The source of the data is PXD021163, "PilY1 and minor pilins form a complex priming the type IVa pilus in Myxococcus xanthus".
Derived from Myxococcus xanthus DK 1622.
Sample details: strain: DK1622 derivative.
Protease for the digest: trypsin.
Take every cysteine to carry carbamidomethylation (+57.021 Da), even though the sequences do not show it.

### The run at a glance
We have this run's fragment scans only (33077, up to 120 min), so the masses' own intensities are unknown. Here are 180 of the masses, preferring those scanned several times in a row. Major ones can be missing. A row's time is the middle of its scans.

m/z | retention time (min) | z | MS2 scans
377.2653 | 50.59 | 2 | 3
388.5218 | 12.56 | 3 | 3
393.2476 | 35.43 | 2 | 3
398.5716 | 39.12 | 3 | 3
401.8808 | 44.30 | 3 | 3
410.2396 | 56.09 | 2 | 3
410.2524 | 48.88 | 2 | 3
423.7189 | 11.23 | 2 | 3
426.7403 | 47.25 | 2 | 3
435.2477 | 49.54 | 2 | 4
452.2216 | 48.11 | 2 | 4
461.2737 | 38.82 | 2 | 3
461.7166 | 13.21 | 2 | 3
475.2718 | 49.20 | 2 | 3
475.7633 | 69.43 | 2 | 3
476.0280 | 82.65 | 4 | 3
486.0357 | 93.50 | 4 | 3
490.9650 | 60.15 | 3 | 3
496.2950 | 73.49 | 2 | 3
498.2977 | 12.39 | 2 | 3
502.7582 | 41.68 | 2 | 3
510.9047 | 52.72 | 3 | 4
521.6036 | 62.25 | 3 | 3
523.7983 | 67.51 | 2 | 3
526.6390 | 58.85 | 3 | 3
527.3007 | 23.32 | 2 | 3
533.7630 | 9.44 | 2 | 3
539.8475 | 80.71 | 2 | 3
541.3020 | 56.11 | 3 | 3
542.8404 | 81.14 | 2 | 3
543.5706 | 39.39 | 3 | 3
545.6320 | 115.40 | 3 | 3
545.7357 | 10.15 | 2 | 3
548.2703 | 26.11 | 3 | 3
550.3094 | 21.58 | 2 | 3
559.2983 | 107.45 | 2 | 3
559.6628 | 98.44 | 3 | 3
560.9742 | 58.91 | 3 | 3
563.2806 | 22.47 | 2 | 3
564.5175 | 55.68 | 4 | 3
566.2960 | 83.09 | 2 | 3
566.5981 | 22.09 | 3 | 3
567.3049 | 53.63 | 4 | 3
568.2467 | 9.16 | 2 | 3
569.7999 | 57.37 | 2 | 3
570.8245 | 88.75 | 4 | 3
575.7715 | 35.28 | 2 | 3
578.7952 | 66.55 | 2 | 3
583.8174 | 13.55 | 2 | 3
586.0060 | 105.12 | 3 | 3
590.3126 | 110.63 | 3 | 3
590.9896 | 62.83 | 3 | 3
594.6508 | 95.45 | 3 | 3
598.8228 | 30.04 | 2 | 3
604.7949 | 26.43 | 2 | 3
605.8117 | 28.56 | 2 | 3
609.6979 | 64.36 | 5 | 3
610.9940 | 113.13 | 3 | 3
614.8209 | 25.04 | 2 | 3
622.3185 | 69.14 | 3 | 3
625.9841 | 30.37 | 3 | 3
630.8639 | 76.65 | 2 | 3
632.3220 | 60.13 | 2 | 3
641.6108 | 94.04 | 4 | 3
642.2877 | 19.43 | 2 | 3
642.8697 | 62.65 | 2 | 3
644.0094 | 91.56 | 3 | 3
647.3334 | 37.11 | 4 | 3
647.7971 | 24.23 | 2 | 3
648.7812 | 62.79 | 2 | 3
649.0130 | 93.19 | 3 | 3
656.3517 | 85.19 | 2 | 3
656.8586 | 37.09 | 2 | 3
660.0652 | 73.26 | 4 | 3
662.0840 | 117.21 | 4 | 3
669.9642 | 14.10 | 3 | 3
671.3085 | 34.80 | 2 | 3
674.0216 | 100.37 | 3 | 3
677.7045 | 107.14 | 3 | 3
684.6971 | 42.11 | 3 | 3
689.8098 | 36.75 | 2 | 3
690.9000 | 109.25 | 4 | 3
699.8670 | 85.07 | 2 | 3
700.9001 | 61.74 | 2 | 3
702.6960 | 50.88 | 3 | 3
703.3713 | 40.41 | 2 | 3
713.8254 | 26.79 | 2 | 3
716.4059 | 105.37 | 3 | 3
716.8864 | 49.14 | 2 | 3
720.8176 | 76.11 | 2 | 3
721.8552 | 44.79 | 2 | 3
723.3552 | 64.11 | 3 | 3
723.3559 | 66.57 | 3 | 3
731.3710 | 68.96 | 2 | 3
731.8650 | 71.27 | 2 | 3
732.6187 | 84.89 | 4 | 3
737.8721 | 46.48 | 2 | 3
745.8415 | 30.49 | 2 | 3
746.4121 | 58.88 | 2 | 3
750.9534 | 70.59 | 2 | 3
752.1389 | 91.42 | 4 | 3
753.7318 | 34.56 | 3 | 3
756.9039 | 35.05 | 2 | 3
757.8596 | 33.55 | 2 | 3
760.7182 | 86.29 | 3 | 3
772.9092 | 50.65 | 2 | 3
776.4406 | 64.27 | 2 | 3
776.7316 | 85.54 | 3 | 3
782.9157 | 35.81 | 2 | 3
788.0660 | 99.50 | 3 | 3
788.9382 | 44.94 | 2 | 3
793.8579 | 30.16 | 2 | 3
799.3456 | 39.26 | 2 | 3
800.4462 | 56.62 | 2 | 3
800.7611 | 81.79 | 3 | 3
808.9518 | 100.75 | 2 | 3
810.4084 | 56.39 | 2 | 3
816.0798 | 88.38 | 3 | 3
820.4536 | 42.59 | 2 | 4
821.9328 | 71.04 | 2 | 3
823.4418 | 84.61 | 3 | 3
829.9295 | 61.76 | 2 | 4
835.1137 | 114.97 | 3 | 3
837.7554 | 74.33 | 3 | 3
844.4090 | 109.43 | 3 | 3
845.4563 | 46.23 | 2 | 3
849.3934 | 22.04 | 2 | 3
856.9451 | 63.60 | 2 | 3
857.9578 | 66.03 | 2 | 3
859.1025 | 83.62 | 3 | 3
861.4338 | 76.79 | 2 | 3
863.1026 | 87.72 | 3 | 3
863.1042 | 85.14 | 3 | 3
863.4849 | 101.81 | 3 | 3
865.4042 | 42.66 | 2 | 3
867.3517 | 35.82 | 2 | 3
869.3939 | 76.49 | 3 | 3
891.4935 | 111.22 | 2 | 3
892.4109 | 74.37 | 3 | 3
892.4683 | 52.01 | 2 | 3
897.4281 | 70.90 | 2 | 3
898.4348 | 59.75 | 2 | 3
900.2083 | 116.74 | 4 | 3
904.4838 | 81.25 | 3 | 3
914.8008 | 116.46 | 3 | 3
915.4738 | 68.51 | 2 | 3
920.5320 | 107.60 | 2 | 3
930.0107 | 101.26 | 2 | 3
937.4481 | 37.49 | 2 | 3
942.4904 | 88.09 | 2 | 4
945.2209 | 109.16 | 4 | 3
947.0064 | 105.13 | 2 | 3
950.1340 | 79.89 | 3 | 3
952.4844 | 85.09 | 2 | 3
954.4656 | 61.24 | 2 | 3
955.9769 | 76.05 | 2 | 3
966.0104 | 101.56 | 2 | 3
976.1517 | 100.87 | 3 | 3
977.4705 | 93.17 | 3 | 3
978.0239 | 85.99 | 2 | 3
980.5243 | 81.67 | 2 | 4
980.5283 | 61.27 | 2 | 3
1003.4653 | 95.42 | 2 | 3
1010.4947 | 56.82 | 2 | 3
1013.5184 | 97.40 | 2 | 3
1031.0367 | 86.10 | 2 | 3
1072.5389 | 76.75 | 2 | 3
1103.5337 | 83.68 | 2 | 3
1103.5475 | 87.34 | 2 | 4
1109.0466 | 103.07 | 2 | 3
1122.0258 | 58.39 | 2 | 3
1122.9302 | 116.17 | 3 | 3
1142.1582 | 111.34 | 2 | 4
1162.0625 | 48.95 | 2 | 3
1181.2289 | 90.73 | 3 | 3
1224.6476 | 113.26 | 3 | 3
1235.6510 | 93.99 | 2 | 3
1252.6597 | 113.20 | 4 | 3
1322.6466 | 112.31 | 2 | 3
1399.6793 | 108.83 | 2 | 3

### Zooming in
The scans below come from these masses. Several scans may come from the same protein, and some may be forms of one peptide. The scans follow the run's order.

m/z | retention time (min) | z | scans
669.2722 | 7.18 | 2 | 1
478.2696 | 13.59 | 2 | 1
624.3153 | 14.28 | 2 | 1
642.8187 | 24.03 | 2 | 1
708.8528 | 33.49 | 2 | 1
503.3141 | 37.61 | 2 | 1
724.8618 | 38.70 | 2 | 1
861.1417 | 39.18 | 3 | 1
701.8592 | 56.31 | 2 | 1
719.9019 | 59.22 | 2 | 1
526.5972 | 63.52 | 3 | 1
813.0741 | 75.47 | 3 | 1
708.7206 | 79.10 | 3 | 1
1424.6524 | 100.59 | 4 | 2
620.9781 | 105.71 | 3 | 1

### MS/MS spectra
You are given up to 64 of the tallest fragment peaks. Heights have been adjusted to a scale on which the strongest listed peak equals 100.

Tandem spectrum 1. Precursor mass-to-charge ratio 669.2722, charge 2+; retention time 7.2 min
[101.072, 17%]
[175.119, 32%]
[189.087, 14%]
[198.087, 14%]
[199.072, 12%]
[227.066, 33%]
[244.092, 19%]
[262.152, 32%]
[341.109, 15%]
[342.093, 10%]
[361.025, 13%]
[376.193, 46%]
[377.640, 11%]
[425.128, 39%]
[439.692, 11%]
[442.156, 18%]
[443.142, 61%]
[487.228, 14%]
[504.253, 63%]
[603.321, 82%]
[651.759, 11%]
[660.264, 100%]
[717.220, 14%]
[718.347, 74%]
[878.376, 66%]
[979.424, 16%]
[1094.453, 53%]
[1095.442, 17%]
Putative peptide: QDDTCDVQNSR - 0.99
From: Esterase (MXAN_7013, Q1CWU7)
Peak assignments:
- p-H2O²⁺, 660.264
- y5, 603.321
- y6, 718.347
- y7, 878.376
- y4, 504.253
- b4-NH3, 443.142
- y9, 1094.453
- y3, 376.193
- b2-NH3, 227.066
- y1, 175.119
- y2, 262.152
- b2, 244.092
- b4-H2O, 442.156
- a1, 101.072
- y8, 979.424
- b3-H2O, 341.109
- y4-NH3, 487.228
- b6-H2O, 717.220
- y7²⁺, 439.692
- b3-NH3, 342.093

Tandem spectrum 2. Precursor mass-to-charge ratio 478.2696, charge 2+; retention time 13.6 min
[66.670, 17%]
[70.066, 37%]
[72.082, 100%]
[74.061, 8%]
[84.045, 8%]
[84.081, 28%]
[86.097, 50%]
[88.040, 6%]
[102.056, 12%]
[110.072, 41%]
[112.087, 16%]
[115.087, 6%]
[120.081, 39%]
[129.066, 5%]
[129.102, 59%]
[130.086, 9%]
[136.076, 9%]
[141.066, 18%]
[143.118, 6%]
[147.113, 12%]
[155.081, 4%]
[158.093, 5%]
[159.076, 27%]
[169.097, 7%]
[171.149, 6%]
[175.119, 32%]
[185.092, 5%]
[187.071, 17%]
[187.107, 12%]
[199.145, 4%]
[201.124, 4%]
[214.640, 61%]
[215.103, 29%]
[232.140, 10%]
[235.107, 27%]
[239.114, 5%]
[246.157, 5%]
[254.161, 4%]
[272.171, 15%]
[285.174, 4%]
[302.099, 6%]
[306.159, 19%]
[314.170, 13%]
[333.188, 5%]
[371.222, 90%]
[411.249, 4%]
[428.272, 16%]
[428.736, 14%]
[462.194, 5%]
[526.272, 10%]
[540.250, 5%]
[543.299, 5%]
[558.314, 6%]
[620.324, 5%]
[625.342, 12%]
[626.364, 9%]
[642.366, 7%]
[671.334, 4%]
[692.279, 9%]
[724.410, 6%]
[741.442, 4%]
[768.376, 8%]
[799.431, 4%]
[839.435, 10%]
Putative peptide: VDVVDRPR - 0.99
From: Hydrolase, NUDIX family (MXAN_2662, Q1D8Z2)
Peak assignments:
- imm. V, 72.082
- y6²⁺, 371.222
- imm. P, 70.066
- y1, 175.119
- b2, 215.103
- y3, 428.272
- imm. R-NH3, 112.087
- y2, 272.171
- y7²⁺, 428.736
- b3, 314.170
- y5-NH3, 625.342
- a2, 187.107
- y4-NH3, 526.272
- y7-NH3, 839.435
- y5, 642.366
- y6-NH3, 724.410
- internal-VV-CO, 171.149
- imm. D, 88.040
- y1-NH3, 158.093
- y4, 543.299
- internal-VV, 199.145
- y3-NH3, 411.249
- y2-H2O, 254.161
- y6, 741.442

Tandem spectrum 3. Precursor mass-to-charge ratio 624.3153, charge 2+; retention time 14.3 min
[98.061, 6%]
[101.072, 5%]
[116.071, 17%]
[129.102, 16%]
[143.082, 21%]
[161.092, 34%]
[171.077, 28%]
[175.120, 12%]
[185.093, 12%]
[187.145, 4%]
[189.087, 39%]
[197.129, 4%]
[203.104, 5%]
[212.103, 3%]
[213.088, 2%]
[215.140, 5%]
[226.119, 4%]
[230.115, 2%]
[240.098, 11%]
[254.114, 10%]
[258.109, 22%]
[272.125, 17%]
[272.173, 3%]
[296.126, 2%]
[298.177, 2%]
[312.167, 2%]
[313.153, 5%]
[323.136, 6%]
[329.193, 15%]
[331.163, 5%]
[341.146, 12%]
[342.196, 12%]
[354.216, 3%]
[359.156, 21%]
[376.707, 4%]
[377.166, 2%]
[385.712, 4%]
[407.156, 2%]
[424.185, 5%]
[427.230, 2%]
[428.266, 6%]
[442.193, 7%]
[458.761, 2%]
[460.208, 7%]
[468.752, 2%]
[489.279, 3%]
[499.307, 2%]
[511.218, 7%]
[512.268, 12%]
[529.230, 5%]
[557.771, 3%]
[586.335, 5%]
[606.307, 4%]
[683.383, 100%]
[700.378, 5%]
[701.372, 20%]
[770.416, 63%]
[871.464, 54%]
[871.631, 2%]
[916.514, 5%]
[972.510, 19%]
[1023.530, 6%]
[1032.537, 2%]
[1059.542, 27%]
Putative peptide: STSTTSPSAVGPR - 0.99
From: Esterase (MXAN_7013, Q1CWU7)
Peak assignments:
- y7, 683.383
- y8, 770.416
- y9, 871.464
- b2, 189.087
- a2, 161.092
- b2-H2O, 171.077
- y11, 1059.542
- b3-H2O, 258.109
- b4-H2O, 359.156
- y10, 972.510
- internal-SPS, 272.125
- y3, 329.193
- y7²⁺, 342.196
- internal-SP, 185.093
- y1, 175.120
- internal-SPS-H2O, 254.114
- b5-H2O, 460.208
- y4, 428.266
- internal-TT, 203.104
- y6, 586.335
- y8²⁺, 385.712
- y8-H2O²⁺, 376.707
- y2, 272.173
- y3-NH3, 312.167
- b4, 377.166
- y9-H2O²⁺, 427.230

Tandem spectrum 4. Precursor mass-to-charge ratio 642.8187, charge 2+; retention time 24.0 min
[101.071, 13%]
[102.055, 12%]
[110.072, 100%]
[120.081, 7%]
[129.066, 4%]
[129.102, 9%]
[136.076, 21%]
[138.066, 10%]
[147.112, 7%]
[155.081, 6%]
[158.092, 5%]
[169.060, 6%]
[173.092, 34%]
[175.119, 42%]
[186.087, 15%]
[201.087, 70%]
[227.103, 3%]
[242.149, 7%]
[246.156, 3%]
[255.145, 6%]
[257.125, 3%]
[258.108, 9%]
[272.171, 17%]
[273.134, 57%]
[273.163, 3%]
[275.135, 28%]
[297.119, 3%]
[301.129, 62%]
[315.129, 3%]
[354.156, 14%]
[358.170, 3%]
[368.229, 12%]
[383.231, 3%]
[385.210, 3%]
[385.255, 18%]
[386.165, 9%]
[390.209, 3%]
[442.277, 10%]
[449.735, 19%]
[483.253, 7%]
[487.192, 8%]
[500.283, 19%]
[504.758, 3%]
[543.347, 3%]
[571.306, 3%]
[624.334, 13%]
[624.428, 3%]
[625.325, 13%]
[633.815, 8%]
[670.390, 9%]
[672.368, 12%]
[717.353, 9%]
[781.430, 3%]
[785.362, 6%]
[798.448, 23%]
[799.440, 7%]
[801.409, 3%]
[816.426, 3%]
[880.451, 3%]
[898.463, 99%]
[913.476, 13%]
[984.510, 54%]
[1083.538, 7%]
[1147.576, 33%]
Putative peptide: HYADQGIPVER - 0.99
From: Esterase (MXAN_7013, Q1CWU7)
Peak assignments:
- imm. H, 110.072
- b2, 301.129
- a2, 273.134
- y9, 984.510
- y1, 175.119
- y10, 1147.576
- y7, 798.448
- imm. Y, 136.076
- y4, 500.283
- internal-QG, 186.087
- b3-H2O, 354.156
- imm. Q, 101.071
- y8, 913.476
- imm. E, 102.055
- y6, 670.390
- b4, 487.192
- p-H2O²⁺, 633.815
- y4-NH3, 483.253
- b7, 785.362
- y1-NH3, 158.092
- internal-ADQ, 315.129

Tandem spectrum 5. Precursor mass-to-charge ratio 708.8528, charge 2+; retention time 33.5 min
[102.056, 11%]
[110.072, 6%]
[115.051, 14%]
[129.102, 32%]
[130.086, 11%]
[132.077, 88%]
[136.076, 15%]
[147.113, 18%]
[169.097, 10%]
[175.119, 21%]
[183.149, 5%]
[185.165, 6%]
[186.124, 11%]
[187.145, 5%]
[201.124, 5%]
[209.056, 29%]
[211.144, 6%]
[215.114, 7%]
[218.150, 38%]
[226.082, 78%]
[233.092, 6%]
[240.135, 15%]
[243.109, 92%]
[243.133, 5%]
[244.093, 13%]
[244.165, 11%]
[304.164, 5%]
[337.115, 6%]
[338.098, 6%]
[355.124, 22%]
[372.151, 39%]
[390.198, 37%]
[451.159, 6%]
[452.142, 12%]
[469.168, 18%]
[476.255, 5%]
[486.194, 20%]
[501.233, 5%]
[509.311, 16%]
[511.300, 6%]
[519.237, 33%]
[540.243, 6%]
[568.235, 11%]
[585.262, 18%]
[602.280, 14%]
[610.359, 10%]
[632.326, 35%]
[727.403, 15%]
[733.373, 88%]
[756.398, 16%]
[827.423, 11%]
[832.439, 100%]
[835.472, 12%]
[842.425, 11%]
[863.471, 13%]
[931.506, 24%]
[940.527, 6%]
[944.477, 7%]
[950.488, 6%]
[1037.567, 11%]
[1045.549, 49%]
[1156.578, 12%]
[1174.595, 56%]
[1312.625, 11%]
Putative peptide: NQENVVTLEGDAK - 0.99
From: DUF4292 domain-containing protein (MXAN_4668, Q1D3D9)
Peak assignments:
- y8, 832.439
- b2, 243.109
- y7, 733.373
- b2-NH3, 226.082
- y11, 1174.595
- y10, 1045.549
- b3, 372.151
- y2, 218.150
- y4, 390.198
- y6, 632.326
- y5, 519.237
- y1-H2O, 129.102
- y9, 931.506
- b3-NH3, 355.124
- b4, 486.194
- b4-NH3, 469.168
- b5, 585.262
- y1, 147.113
- internal-EN, 244.093
- y11-H2O, 1156.578
- imm. E, 102.056
- b5-NH3, 568.235
- y1-NH3, 130.086
- a2, 215.114
- internal-LE, 243.133
- y5-H2O, 501.233
- y2-NH3, 201.124

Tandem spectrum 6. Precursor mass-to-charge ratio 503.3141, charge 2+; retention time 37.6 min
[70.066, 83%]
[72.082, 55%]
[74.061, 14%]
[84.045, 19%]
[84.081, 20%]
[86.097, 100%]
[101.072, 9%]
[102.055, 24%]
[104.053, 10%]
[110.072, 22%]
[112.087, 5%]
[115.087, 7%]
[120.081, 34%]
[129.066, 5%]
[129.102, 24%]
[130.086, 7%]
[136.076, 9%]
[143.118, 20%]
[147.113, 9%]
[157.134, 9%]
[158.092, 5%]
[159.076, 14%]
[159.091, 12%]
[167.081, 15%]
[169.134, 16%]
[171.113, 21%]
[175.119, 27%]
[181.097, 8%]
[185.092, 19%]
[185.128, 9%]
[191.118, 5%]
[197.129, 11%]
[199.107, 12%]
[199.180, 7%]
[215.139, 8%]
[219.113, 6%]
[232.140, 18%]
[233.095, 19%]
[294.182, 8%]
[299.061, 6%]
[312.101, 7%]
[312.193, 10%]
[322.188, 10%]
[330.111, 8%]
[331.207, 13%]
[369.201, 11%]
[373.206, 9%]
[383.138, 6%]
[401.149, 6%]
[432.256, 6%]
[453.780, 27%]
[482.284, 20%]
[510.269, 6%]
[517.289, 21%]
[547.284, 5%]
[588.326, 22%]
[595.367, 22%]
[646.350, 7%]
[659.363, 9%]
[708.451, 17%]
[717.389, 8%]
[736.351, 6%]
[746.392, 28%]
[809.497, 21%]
Putative peptide: VPTLIIHGR - 0.99
From: Esterase (MXAN_7013, Q1CWU7)
Peak assignments:
- imm. L/I, 86.097
- imm. P, 70.066
- imm. V, 72.082
- y1, 175.119
- y8²⁺, 453.780
- imm. H, 110.072
- y5, 595.367
- y7, 809.497
- internal-PT-CO, 171.113
- y4, 482.284
- y2, 232.140
- y6, 708.451
- a2, 169.134
- imm. T, 74.061
- internal-PT, 199.107
- b2, 197.129
- y3, 369.201
- internal-PTL, 312.193
- internal-PT-H2O, 181.097
- internal-TL, 215.139
- internal-PTL-H2O, 294.182
- y1-NH3, 158.092
- imm. R-NH3, 112.087
Probably mixed in: EMSAAWVGR/2 at m/z 503.74, with y3 331.207, y4 517.289, y5 588.326, y6 659.363, y7 746.392

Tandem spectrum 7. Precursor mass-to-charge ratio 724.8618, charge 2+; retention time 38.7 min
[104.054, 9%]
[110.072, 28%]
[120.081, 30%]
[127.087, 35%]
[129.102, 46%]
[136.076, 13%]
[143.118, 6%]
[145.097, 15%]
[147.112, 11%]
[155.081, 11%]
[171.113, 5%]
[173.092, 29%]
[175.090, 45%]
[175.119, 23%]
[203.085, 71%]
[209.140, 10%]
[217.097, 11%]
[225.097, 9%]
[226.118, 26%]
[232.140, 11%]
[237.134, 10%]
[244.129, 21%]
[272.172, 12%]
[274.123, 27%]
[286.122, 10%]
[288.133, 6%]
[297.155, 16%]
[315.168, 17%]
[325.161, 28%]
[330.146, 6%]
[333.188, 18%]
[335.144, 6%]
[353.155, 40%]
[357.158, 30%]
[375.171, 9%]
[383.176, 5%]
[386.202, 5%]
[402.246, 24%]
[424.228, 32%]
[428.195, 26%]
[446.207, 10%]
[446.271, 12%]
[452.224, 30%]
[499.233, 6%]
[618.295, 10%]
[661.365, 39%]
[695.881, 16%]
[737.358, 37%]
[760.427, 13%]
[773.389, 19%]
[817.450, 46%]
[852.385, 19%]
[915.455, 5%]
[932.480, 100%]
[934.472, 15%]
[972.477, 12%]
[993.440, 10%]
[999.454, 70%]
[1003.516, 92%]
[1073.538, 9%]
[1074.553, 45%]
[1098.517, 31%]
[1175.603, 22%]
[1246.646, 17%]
Putative peptide: AMATAADGVSQLTGR - 0.99
From: NAD-dependent epimerase/dehydratase domain-containing protein (MXAN_1531, Q1DC40)
Peak assignments:
- y9, 932.480
- y10, 1003.516
- b2, 203.085
- y8, 817.450
- y11, 1074.553
- a2, 175.090
- y6, 661.365
- b12-H2O, 1098.517
- b4-H2O, 357.158
- internal-AT, 173.092
- b3, 274.123
- b5-H2O, 428.195
- internal-ATA-H2O, 226.118
- y1, 175.119
- y12, 1175.603
- internal-ATA, 244.129
- y3, 333.188
- internal-VSQ, 315.168
- y13, 1246.646
- internal-VSQ-H2O, 297.155
- internal-AT-CO, 145.097
- y7, 760.427
- y4, 446.271
- y2, 232.140
- internal-AT-H2O, 155.081
- b5, 446.207
- imm. M, 104.054
- b4, 375.171
- b6-H2O, 499.233
- y9-NH3, 915.455

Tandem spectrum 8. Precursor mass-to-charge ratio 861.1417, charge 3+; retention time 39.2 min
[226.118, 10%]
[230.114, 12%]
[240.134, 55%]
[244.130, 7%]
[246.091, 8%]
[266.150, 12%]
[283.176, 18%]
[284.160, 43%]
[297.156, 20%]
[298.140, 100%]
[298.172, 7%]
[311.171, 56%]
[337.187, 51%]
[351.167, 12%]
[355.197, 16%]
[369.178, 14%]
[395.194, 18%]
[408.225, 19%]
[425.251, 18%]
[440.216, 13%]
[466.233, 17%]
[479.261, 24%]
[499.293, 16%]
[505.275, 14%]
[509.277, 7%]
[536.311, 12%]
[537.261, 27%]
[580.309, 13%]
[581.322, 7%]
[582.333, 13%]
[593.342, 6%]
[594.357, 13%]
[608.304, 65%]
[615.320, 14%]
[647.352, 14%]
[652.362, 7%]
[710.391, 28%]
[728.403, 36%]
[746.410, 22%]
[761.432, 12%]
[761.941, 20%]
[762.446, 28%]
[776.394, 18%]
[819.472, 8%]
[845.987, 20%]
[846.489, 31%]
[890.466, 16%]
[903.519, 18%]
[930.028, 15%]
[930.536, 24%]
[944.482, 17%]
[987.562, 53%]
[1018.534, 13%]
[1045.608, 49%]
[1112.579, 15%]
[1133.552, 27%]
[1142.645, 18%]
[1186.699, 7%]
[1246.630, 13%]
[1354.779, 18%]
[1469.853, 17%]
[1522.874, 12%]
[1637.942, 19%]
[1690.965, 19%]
Putative peptide: PAEPAAAPAPAPAPAQKPAPKPTVAPAP - 0.90
Peak assignments:
- b3, 298.140
- b7, 608.304
- internal-PAAA, 311.171
- internal-PAA, 240.134
- y21²⁺, 987.562
- y4-H2O, 337.187
- y11, 1045.608
- y3, 284.160
- y18-NH3²⁺, 846.489
- y8-H2O, 762.446
- b6, 537.261
- internal-PAAAPA, 479.261
- y10-H2O, 930.536
- y18-H2O²⁺, 845.987
- y16-H2O²⁺, 761.941
- internal-PAQ, 297.156
- internal-PAAAP, 408.225
- y17, 1637.942
- y18-H2O, 1690.965
- y14-H2O, 1354.779
- internal-PAQK, 425.251
- y19²⁺, 903.519
- b4, 395.194
- b9, 776.394
- y25²⁺, 1142.645
- y15, 1469.853
- b5, 466.233
- b11, 944.482
- y4, 355.197
- b13, 1112.579
- y20-H2O²⁺, 930.028
- internal-AEPA, 369.178
- internal-PAPAPA, 505.275
- a7, 580.309
- y16-H2O, 1522.874
- y3-H2O, 266.150
- y17²⁺, 819.472
- y7, 652.362
- internal-PAPAQK, 593.342

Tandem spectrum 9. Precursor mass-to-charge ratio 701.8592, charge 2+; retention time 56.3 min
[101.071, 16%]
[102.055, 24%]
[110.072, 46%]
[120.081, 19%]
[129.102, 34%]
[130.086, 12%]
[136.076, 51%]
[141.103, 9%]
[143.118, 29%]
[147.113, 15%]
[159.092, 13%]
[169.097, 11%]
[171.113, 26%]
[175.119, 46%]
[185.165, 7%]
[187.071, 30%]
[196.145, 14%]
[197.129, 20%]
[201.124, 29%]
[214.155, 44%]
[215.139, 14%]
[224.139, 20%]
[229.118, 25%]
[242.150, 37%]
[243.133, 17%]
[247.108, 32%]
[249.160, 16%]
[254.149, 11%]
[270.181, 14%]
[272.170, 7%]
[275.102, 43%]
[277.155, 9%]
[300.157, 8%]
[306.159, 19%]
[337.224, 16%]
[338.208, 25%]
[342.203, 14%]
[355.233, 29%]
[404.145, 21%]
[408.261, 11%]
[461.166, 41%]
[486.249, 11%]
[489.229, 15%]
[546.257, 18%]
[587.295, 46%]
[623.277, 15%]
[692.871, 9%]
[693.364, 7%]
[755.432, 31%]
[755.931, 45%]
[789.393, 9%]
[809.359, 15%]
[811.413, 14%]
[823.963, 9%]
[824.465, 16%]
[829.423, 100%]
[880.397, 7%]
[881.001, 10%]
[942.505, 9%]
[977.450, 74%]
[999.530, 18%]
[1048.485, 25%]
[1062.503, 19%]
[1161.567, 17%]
Putative peptide: QLLAPAWTCSGAK - 0.99
From: NAD-dependent epimerase/dehydratase domain-containing protein (MXAN_1531, Q1DC40)
Peak assignments:
- y9, 977.450
- a2, 214.155
- b2, 242.150
- y1-H2O, 129.102
- b3, 355.233
- y2-NH3, 201.124
- y10, 1048.485
- b3-NH3, 338.208
- b2-H2O, 224.139
- y11, 1161.567
- a1, 101.071
- b3-H2O, 337.224
- y6, 623.277
- y1, 147.113
- y9²⁺, 489.229
- y7, 809.359
- imm. W, 159.092
- y1-NH3, 130.086
- b4-H2O, 408.261
- y8, 880.397

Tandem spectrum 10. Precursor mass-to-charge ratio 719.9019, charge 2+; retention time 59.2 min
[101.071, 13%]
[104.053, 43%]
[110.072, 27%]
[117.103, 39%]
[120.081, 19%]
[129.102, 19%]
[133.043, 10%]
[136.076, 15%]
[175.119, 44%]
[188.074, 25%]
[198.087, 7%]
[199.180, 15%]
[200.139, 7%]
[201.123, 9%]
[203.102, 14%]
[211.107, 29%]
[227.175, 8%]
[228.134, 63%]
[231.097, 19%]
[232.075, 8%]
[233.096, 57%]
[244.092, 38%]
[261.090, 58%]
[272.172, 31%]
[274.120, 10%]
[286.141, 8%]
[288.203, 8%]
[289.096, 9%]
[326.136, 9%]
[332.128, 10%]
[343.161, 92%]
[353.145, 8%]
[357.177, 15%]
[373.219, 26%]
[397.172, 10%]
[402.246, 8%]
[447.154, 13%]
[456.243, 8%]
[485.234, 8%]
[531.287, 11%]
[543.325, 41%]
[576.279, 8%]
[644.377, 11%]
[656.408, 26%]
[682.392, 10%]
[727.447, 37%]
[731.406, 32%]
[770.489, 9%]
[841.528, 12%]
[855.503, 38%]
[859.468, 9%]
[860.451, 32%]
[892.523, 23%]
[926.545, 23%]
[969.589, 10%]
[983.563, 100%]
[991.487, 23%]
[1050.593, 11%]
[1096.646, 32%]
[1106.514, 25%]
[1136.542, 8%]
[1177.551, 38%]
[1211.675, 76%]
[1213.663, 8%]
Putative peptide: VQDLGAQALGLTPR - 0.99
From: NAD-dependent epimerase/dehydratase domain-containing protein (MXAN_1531, Q1DC40)
Peak assignments:
- y10, 983.563
- b3, 343.161
- y12, 1211.675
- b2, 228.134
- y1, 175.119
- y5, 543.325
- internal-QD, 244.092
- y8, 855.503
- y7, 727.447
- y11, 1096.646
- y2, 272.172
- b2-NH3, 211.107
- y3, 373.219
- y6, 656.408
- y9, 926.545
- internal-QDL, 357.177
- imm. Q, 101.071
- b3-NH3, 326.136
- b4, 456.243
- internal-DLG, 286.141
- a2, 200.139

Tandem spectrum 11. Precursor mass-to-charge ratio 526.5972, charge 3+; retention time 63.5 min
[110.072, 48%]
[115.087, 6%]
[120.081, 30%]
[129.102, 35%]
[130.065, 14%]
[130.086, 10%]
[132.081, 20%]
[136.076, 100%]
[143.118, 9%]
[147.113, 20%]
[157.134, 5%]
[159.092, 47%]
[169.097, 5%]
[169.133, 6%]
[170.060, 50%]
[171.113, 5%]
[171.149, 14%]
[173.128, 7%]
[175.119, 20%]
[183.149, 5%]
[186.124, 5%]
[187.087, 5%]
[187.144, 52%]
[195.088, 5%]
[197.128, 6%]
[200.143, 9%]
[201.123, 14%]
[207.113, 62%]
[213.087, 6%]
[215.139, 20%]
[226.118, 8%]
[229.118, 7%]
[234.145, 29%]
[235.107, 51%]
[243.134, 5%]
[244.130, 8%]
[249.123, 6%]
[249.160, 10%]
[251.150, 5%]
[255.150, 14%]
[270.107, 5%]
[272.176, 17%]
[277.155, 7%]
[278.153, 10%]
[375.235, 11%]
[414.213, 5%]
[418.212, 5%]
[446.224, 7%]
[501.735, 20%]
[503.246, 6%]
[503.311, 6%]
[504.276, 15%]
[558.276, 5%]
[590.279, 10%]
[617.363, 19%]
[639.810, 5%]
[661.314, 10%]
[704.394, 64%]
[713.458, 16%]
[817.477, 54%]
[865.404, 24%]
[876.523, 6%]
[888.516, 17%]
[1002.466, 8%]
Putative peptide: WLYLHGFASGPDSK - 0.99
From: Esterase (MXAN_7013, Q1CWU7)
Peak assignments:
- imm. Y, 136.076
- imm. H, 110.072
- imm. W, 159.092
- y1-H2O, 129.102
- imm. F, 120.081
- y2, 234.145
- y9, 865.404
- y10²⁺, 501.735
- y1, 147.113
- a2, 272.176
- y7, 661.314
- y1-NH3, 130.086
- y6, 590.279
- y10, 1002.466
- y4, 446.224
- y5, 503.246
- internal-GPD, 270.107
- y12²⁺, 639.810
- internal-YLH, 414.213
- y11²⁺, 558.276

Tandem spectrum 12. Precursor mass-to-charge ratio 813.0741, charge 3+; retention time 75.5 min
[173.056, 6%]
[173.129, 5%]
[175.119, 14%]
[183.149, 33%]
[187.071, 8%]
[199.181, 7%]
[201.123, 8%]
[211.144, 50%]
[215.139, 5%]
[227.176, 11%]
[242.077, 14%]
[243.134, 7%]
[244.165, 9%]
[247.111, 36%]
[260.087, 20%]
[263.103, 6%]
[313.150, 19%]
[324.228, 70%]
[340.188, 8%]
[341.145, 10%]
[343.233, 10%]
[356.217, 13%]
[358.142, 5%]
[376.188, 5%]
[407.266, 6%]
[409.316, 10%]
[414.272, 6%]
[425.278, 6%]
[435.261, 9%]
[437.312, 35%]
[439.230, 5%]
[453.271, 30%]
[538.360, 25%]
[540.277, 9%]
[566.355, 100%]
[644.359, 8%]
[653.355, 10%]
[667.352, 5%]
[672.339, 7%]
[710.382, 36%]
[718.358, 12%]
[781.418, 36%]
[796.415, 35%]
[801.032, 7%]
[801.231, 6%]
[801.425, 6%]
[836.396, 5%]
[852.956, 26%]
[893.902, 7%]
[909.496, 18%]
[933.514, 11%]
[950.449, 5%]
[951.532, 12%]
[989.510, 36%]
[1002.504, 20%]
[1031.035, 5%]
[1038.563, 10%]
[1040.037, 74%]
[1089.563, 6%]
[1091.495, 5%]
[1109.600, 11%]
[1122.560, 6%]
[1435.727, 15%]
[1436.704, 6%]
Putative peptide: GDSVTCLLRPGGDASGLAGLTYTR - 0.99
From: NAD-dependent epimerase/dehydratase domain-containing protein (MXAN_1531, Q1DC40)
Peak assignments:
- y20²⁺, 1040.037
- y19²⁺, 989.510
- y7, 781.418
- y6, 710.382
- y16²⁺, 796.415
- y17²⁺, 852.956
- b9, 1002.504
- b3, 260.087
- y18²⁺, 909.496
- y15, 1435.727
- y1, 175.119
- b3-H2O, 242.077
- y15²⁺, 718.358
- y9, 951.532
- internal-LL, 227.176
- y9-H2O, 933.514
- y11, 1109.600
- y10, 1038.563
- y5, 653.355
- b4-H2O, 341.145
- y4, 540.277
- internal-DA, 187.071
- internal-VT, 201.123
- internal-LL-CO, 199.181
- y21²⁺, 1089.563
- b2, 173.056
- y3, 439.230
- internal-VT-CO, 173.129
- internal-LT, 215.139
- y20-H2O²⁺, 1031.035

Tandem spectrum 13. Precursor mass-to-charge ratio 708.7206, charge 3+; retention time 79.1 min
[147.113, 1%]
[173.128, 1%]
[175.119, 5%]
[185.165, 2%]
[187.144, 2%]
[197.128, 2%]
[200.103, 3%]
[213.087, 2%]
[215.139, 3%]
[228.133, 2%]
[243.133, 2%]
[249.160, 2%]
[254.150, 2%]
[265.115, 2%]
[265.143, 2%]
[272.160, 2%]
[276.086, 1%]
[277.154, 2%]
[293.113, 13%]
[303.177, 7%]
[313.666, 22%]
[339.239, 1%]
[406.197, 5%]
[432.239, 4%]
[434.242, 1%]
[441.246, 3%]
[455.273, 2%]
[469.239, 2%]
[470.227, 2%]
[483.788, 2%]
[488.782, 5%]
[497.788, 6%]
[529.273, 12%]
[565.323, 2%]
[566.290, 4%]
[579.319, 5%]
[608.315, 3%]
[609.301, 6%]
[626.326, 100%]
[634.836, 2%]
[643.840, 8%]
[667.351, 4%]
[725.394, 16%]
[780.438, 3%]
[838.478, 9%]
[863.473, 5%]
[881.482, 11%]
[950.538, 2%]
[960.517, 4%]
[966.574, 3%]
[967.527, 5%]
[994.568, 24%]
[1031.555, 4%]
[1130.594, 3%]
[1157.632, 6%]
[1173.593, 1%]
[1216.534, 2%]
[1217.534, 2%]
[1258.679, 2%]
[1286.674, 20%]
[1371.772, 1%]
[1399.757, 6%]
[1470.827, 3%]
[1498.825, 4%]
Putative peptide: LNARPDLTLYELVPPEGAR - 0.99
From: DUF4292 domain-containing protein (MXAN_4668, Q1D3D9)
Peak assignments:
- y6, 626.326
- b9, 994.568
- y6²⁺, 313.666
- b11, 1286.674
- y7, 725.394
- internal-YE, 293.113
- y5, 529.273
- b8, 881.482
- y8, 838.478
- b11²⁺, 643.840
- y3, 303.177
- b9²⁺, 497.788
- y6-NH3, 609.301
- b12, 1399.757
- b10, 1157.632
- y9, 967.527
- y1, 175.119
- b10²⁺, 579.319
- b9-H2O²⁺, 488.782
- b8-H2O, 863.473
- internal-LYE, 406.197
- b8-H2O²⁺, 432.239
- b6, 667.351
- b13, 1498.825
- internal-LT, 215.139
- a9, 966.574
- y6-H2O, 608.315
- b7, 780.438
- y10, 1130.594
- a13, 1470.827
- b8²⁺, 441.246
- internal-EL, 243.133
- internal-LY, 277.154
- y5²⁺, 265.143
- b4, 455.273
- internal-LT-CO, 187.144
- internal-VP, 197.128
- internal-LY-CO, 249.160
- b2, 228.133
- a11, 1258.679
- internal-PD, 213.087
- b11-H2O²⁺, 634.836

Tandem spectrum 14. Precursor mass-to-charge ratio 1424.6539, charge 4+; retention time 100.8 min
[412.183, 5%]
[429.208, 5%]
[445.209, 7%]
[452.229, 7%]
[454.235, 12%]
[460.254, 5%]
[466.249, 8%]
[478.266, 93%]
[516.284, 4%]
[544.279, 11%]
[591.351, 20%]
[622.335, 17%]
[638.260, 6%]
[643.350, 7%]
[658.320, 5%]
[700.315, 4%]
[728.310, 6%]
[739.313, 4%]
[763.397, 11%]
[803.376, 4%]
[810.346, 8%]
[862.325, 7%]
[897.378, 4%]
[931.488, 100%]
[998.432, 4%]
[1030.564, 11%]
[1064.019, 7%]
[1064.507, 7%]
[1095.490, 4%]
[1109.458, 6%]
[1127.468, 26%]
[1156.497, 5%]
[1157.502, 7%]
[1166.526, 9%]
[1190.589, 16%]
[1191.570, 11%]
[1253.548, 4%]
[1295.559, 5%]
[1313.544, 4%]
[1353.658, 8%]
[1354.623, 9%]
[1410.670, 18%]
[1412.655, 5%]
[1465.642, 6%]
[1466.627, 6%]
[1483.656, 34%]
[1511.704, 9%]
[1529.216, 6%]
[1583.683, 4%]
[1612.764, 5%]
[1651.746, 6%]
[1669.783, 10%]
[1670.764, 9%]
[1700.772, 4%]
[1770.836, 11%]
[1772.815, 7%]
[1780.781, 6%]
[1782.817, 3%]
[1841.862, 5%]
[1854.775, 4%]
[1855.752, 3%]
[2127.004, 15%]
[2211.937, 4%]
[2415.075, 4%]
Putative peptide: unknown

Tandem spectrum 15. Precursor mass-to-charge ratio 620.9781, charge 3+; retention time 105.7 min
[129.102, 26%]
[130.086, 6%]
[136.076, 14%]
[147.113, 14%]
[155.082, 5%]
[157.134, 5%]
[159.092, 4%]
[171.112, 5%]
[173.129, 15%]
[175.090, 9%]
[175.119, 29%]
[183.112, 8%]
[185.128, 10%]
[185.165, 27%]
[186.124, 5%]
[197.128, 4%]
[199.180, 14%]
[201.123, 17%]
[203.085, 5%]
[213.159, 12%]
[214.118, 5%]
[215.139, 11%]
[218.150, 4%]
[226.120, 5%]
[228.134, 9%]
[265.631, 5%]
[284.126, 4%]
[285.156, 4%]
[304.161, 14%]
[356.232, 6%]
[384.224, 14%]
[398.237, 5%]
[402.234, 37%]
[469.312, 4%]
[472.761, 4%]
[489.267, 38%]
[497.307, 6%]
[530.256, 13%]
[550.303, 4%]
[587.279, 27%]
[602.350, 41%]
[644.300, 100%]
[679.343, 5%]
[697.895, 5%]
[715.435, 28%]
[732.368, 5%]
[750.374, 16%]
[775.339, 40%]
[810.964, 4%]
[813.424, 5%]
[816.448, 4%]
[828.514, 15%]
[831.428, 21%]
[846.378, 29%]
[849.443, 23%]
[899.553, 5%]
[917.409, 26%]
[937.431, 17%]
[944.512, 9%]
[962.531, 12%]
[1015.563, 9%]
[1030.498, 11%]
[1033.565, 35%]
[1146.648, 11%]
Putative peptide: LSAMLDTVLAAMGGPEER - 0.99
From: Esterase (MXAN_7013, Q1CWU7)
Peak assignments:
- y6, 644.300
- y7, 775.339
- y1, 175.119
- y8, 846.378
- internal-VL-CO, 185.165
- y5, 587.279
- y9, 917.409
- b8, 831.428
- b2, 201.123
- a2, 173.129
- y2, 304.161
- y4, 530.256
- internal-VL, 213.159
- y10, 1030.498
- internal-LA, 185.128
- internal-AM-CO, 175.090
- b9, 944.512
- b2-H2O, 183.112
- y4²⁺, 265.631
- internal-GP, 155.082
- internal-LA-CO, 157.134
- b8-H2O, 813.424
- internal-AM, 203.085
- internal-GPE, 284.126
Probably mixed in: ELGLHEAVLALLLSPSAK/3 at m/z 621.03, with y1 147.113, y2 218.150, y4 402.234, y5 489.267, y6 602.350, b6 679.343, y7 715.435, b7 750.374, y8 828.514, b8 849.443, y9 899.553, b9 962.531, b10 1033.565, b11 1146.648

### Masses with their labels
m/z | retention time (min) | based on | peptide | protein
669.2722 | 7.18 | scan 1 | QDDTCDVQNSR | Esterase (Q1CWU7)
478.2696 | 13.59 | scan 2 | VDVVDRPR | Hydrolase, NUDIX family (Q1D8Z2)
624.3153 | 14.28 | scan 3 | STSTTSPSAVGPR | Esterase (Q1CWU7)
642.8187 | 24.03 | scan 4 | HYADQGIPVER | Esterase (Q1CWU7)
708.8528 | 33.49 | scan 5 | NQENVVTLEGDAK | DUF4292 domain-containing protein (Q1D3D9)
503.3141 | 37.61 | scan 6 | VPTLIIHGR | Esterase (Q1CWU7)
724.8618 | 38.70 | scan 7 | AMATAADGVSQLTGR | NAD-dependent epimerase/dehydratase domain-containing protein (Q1DC40)
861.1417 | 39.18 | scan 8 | PAEPAAAPAPAPAPAQKPAPKPTVAPAP | -
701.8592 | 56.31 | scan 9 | QLLAPAWTCSGAK | NAD-dependent epimerase/dehydratase domain-containing protein (Q1DC40)
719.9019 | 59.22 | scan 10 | VQDLGAQALGLTPR | NAD-dependent epimerase/dehydratase domain-containing protein (Q1DC40)
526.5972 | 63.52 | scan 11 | WLYLHGFASGPDSK | Esterase (Q1CWU7)
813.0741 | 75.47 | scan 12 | GDSVTCLLRPGGDASGLAGLTYTR | NAD-dependent epimerase/dehydratase domain-containing protein (Q1DC40)
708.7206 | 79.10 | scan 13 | LNARPDLTLYELVPPEGAR | DUF4292 domain-containing protein (Q1D3D9)
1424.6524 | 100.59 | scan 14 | unknown | -
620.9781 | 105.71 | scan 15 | LSAMLDTVLAAMGGPEER | Esterase (Q1CWU7)

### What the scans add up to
- Scans 1, 3, 4, 6, 11 and 15: 6 peptides of Esterase (MXAN_7013, Q1CWU7). These scans cover residues 2-28, 36-46, 59-76 and 169-188 of its 238 residues.
- Scans 5 and 13: 2 peptides of DUF4292 domain-containing protein (MXAN_4668, Q1D3D9). These scans cover residues 42-54 and 232-250 of its 278 residues.
- Scans 7, 9, 10 and 12: 4 peptides of NAD-dependent epimerase/dehydratase domain-containing protein (MXAN_1531, Q1DC40). These scans cover residues 24-47, 235-248, 259-273 and 284-296 of its 326 residues.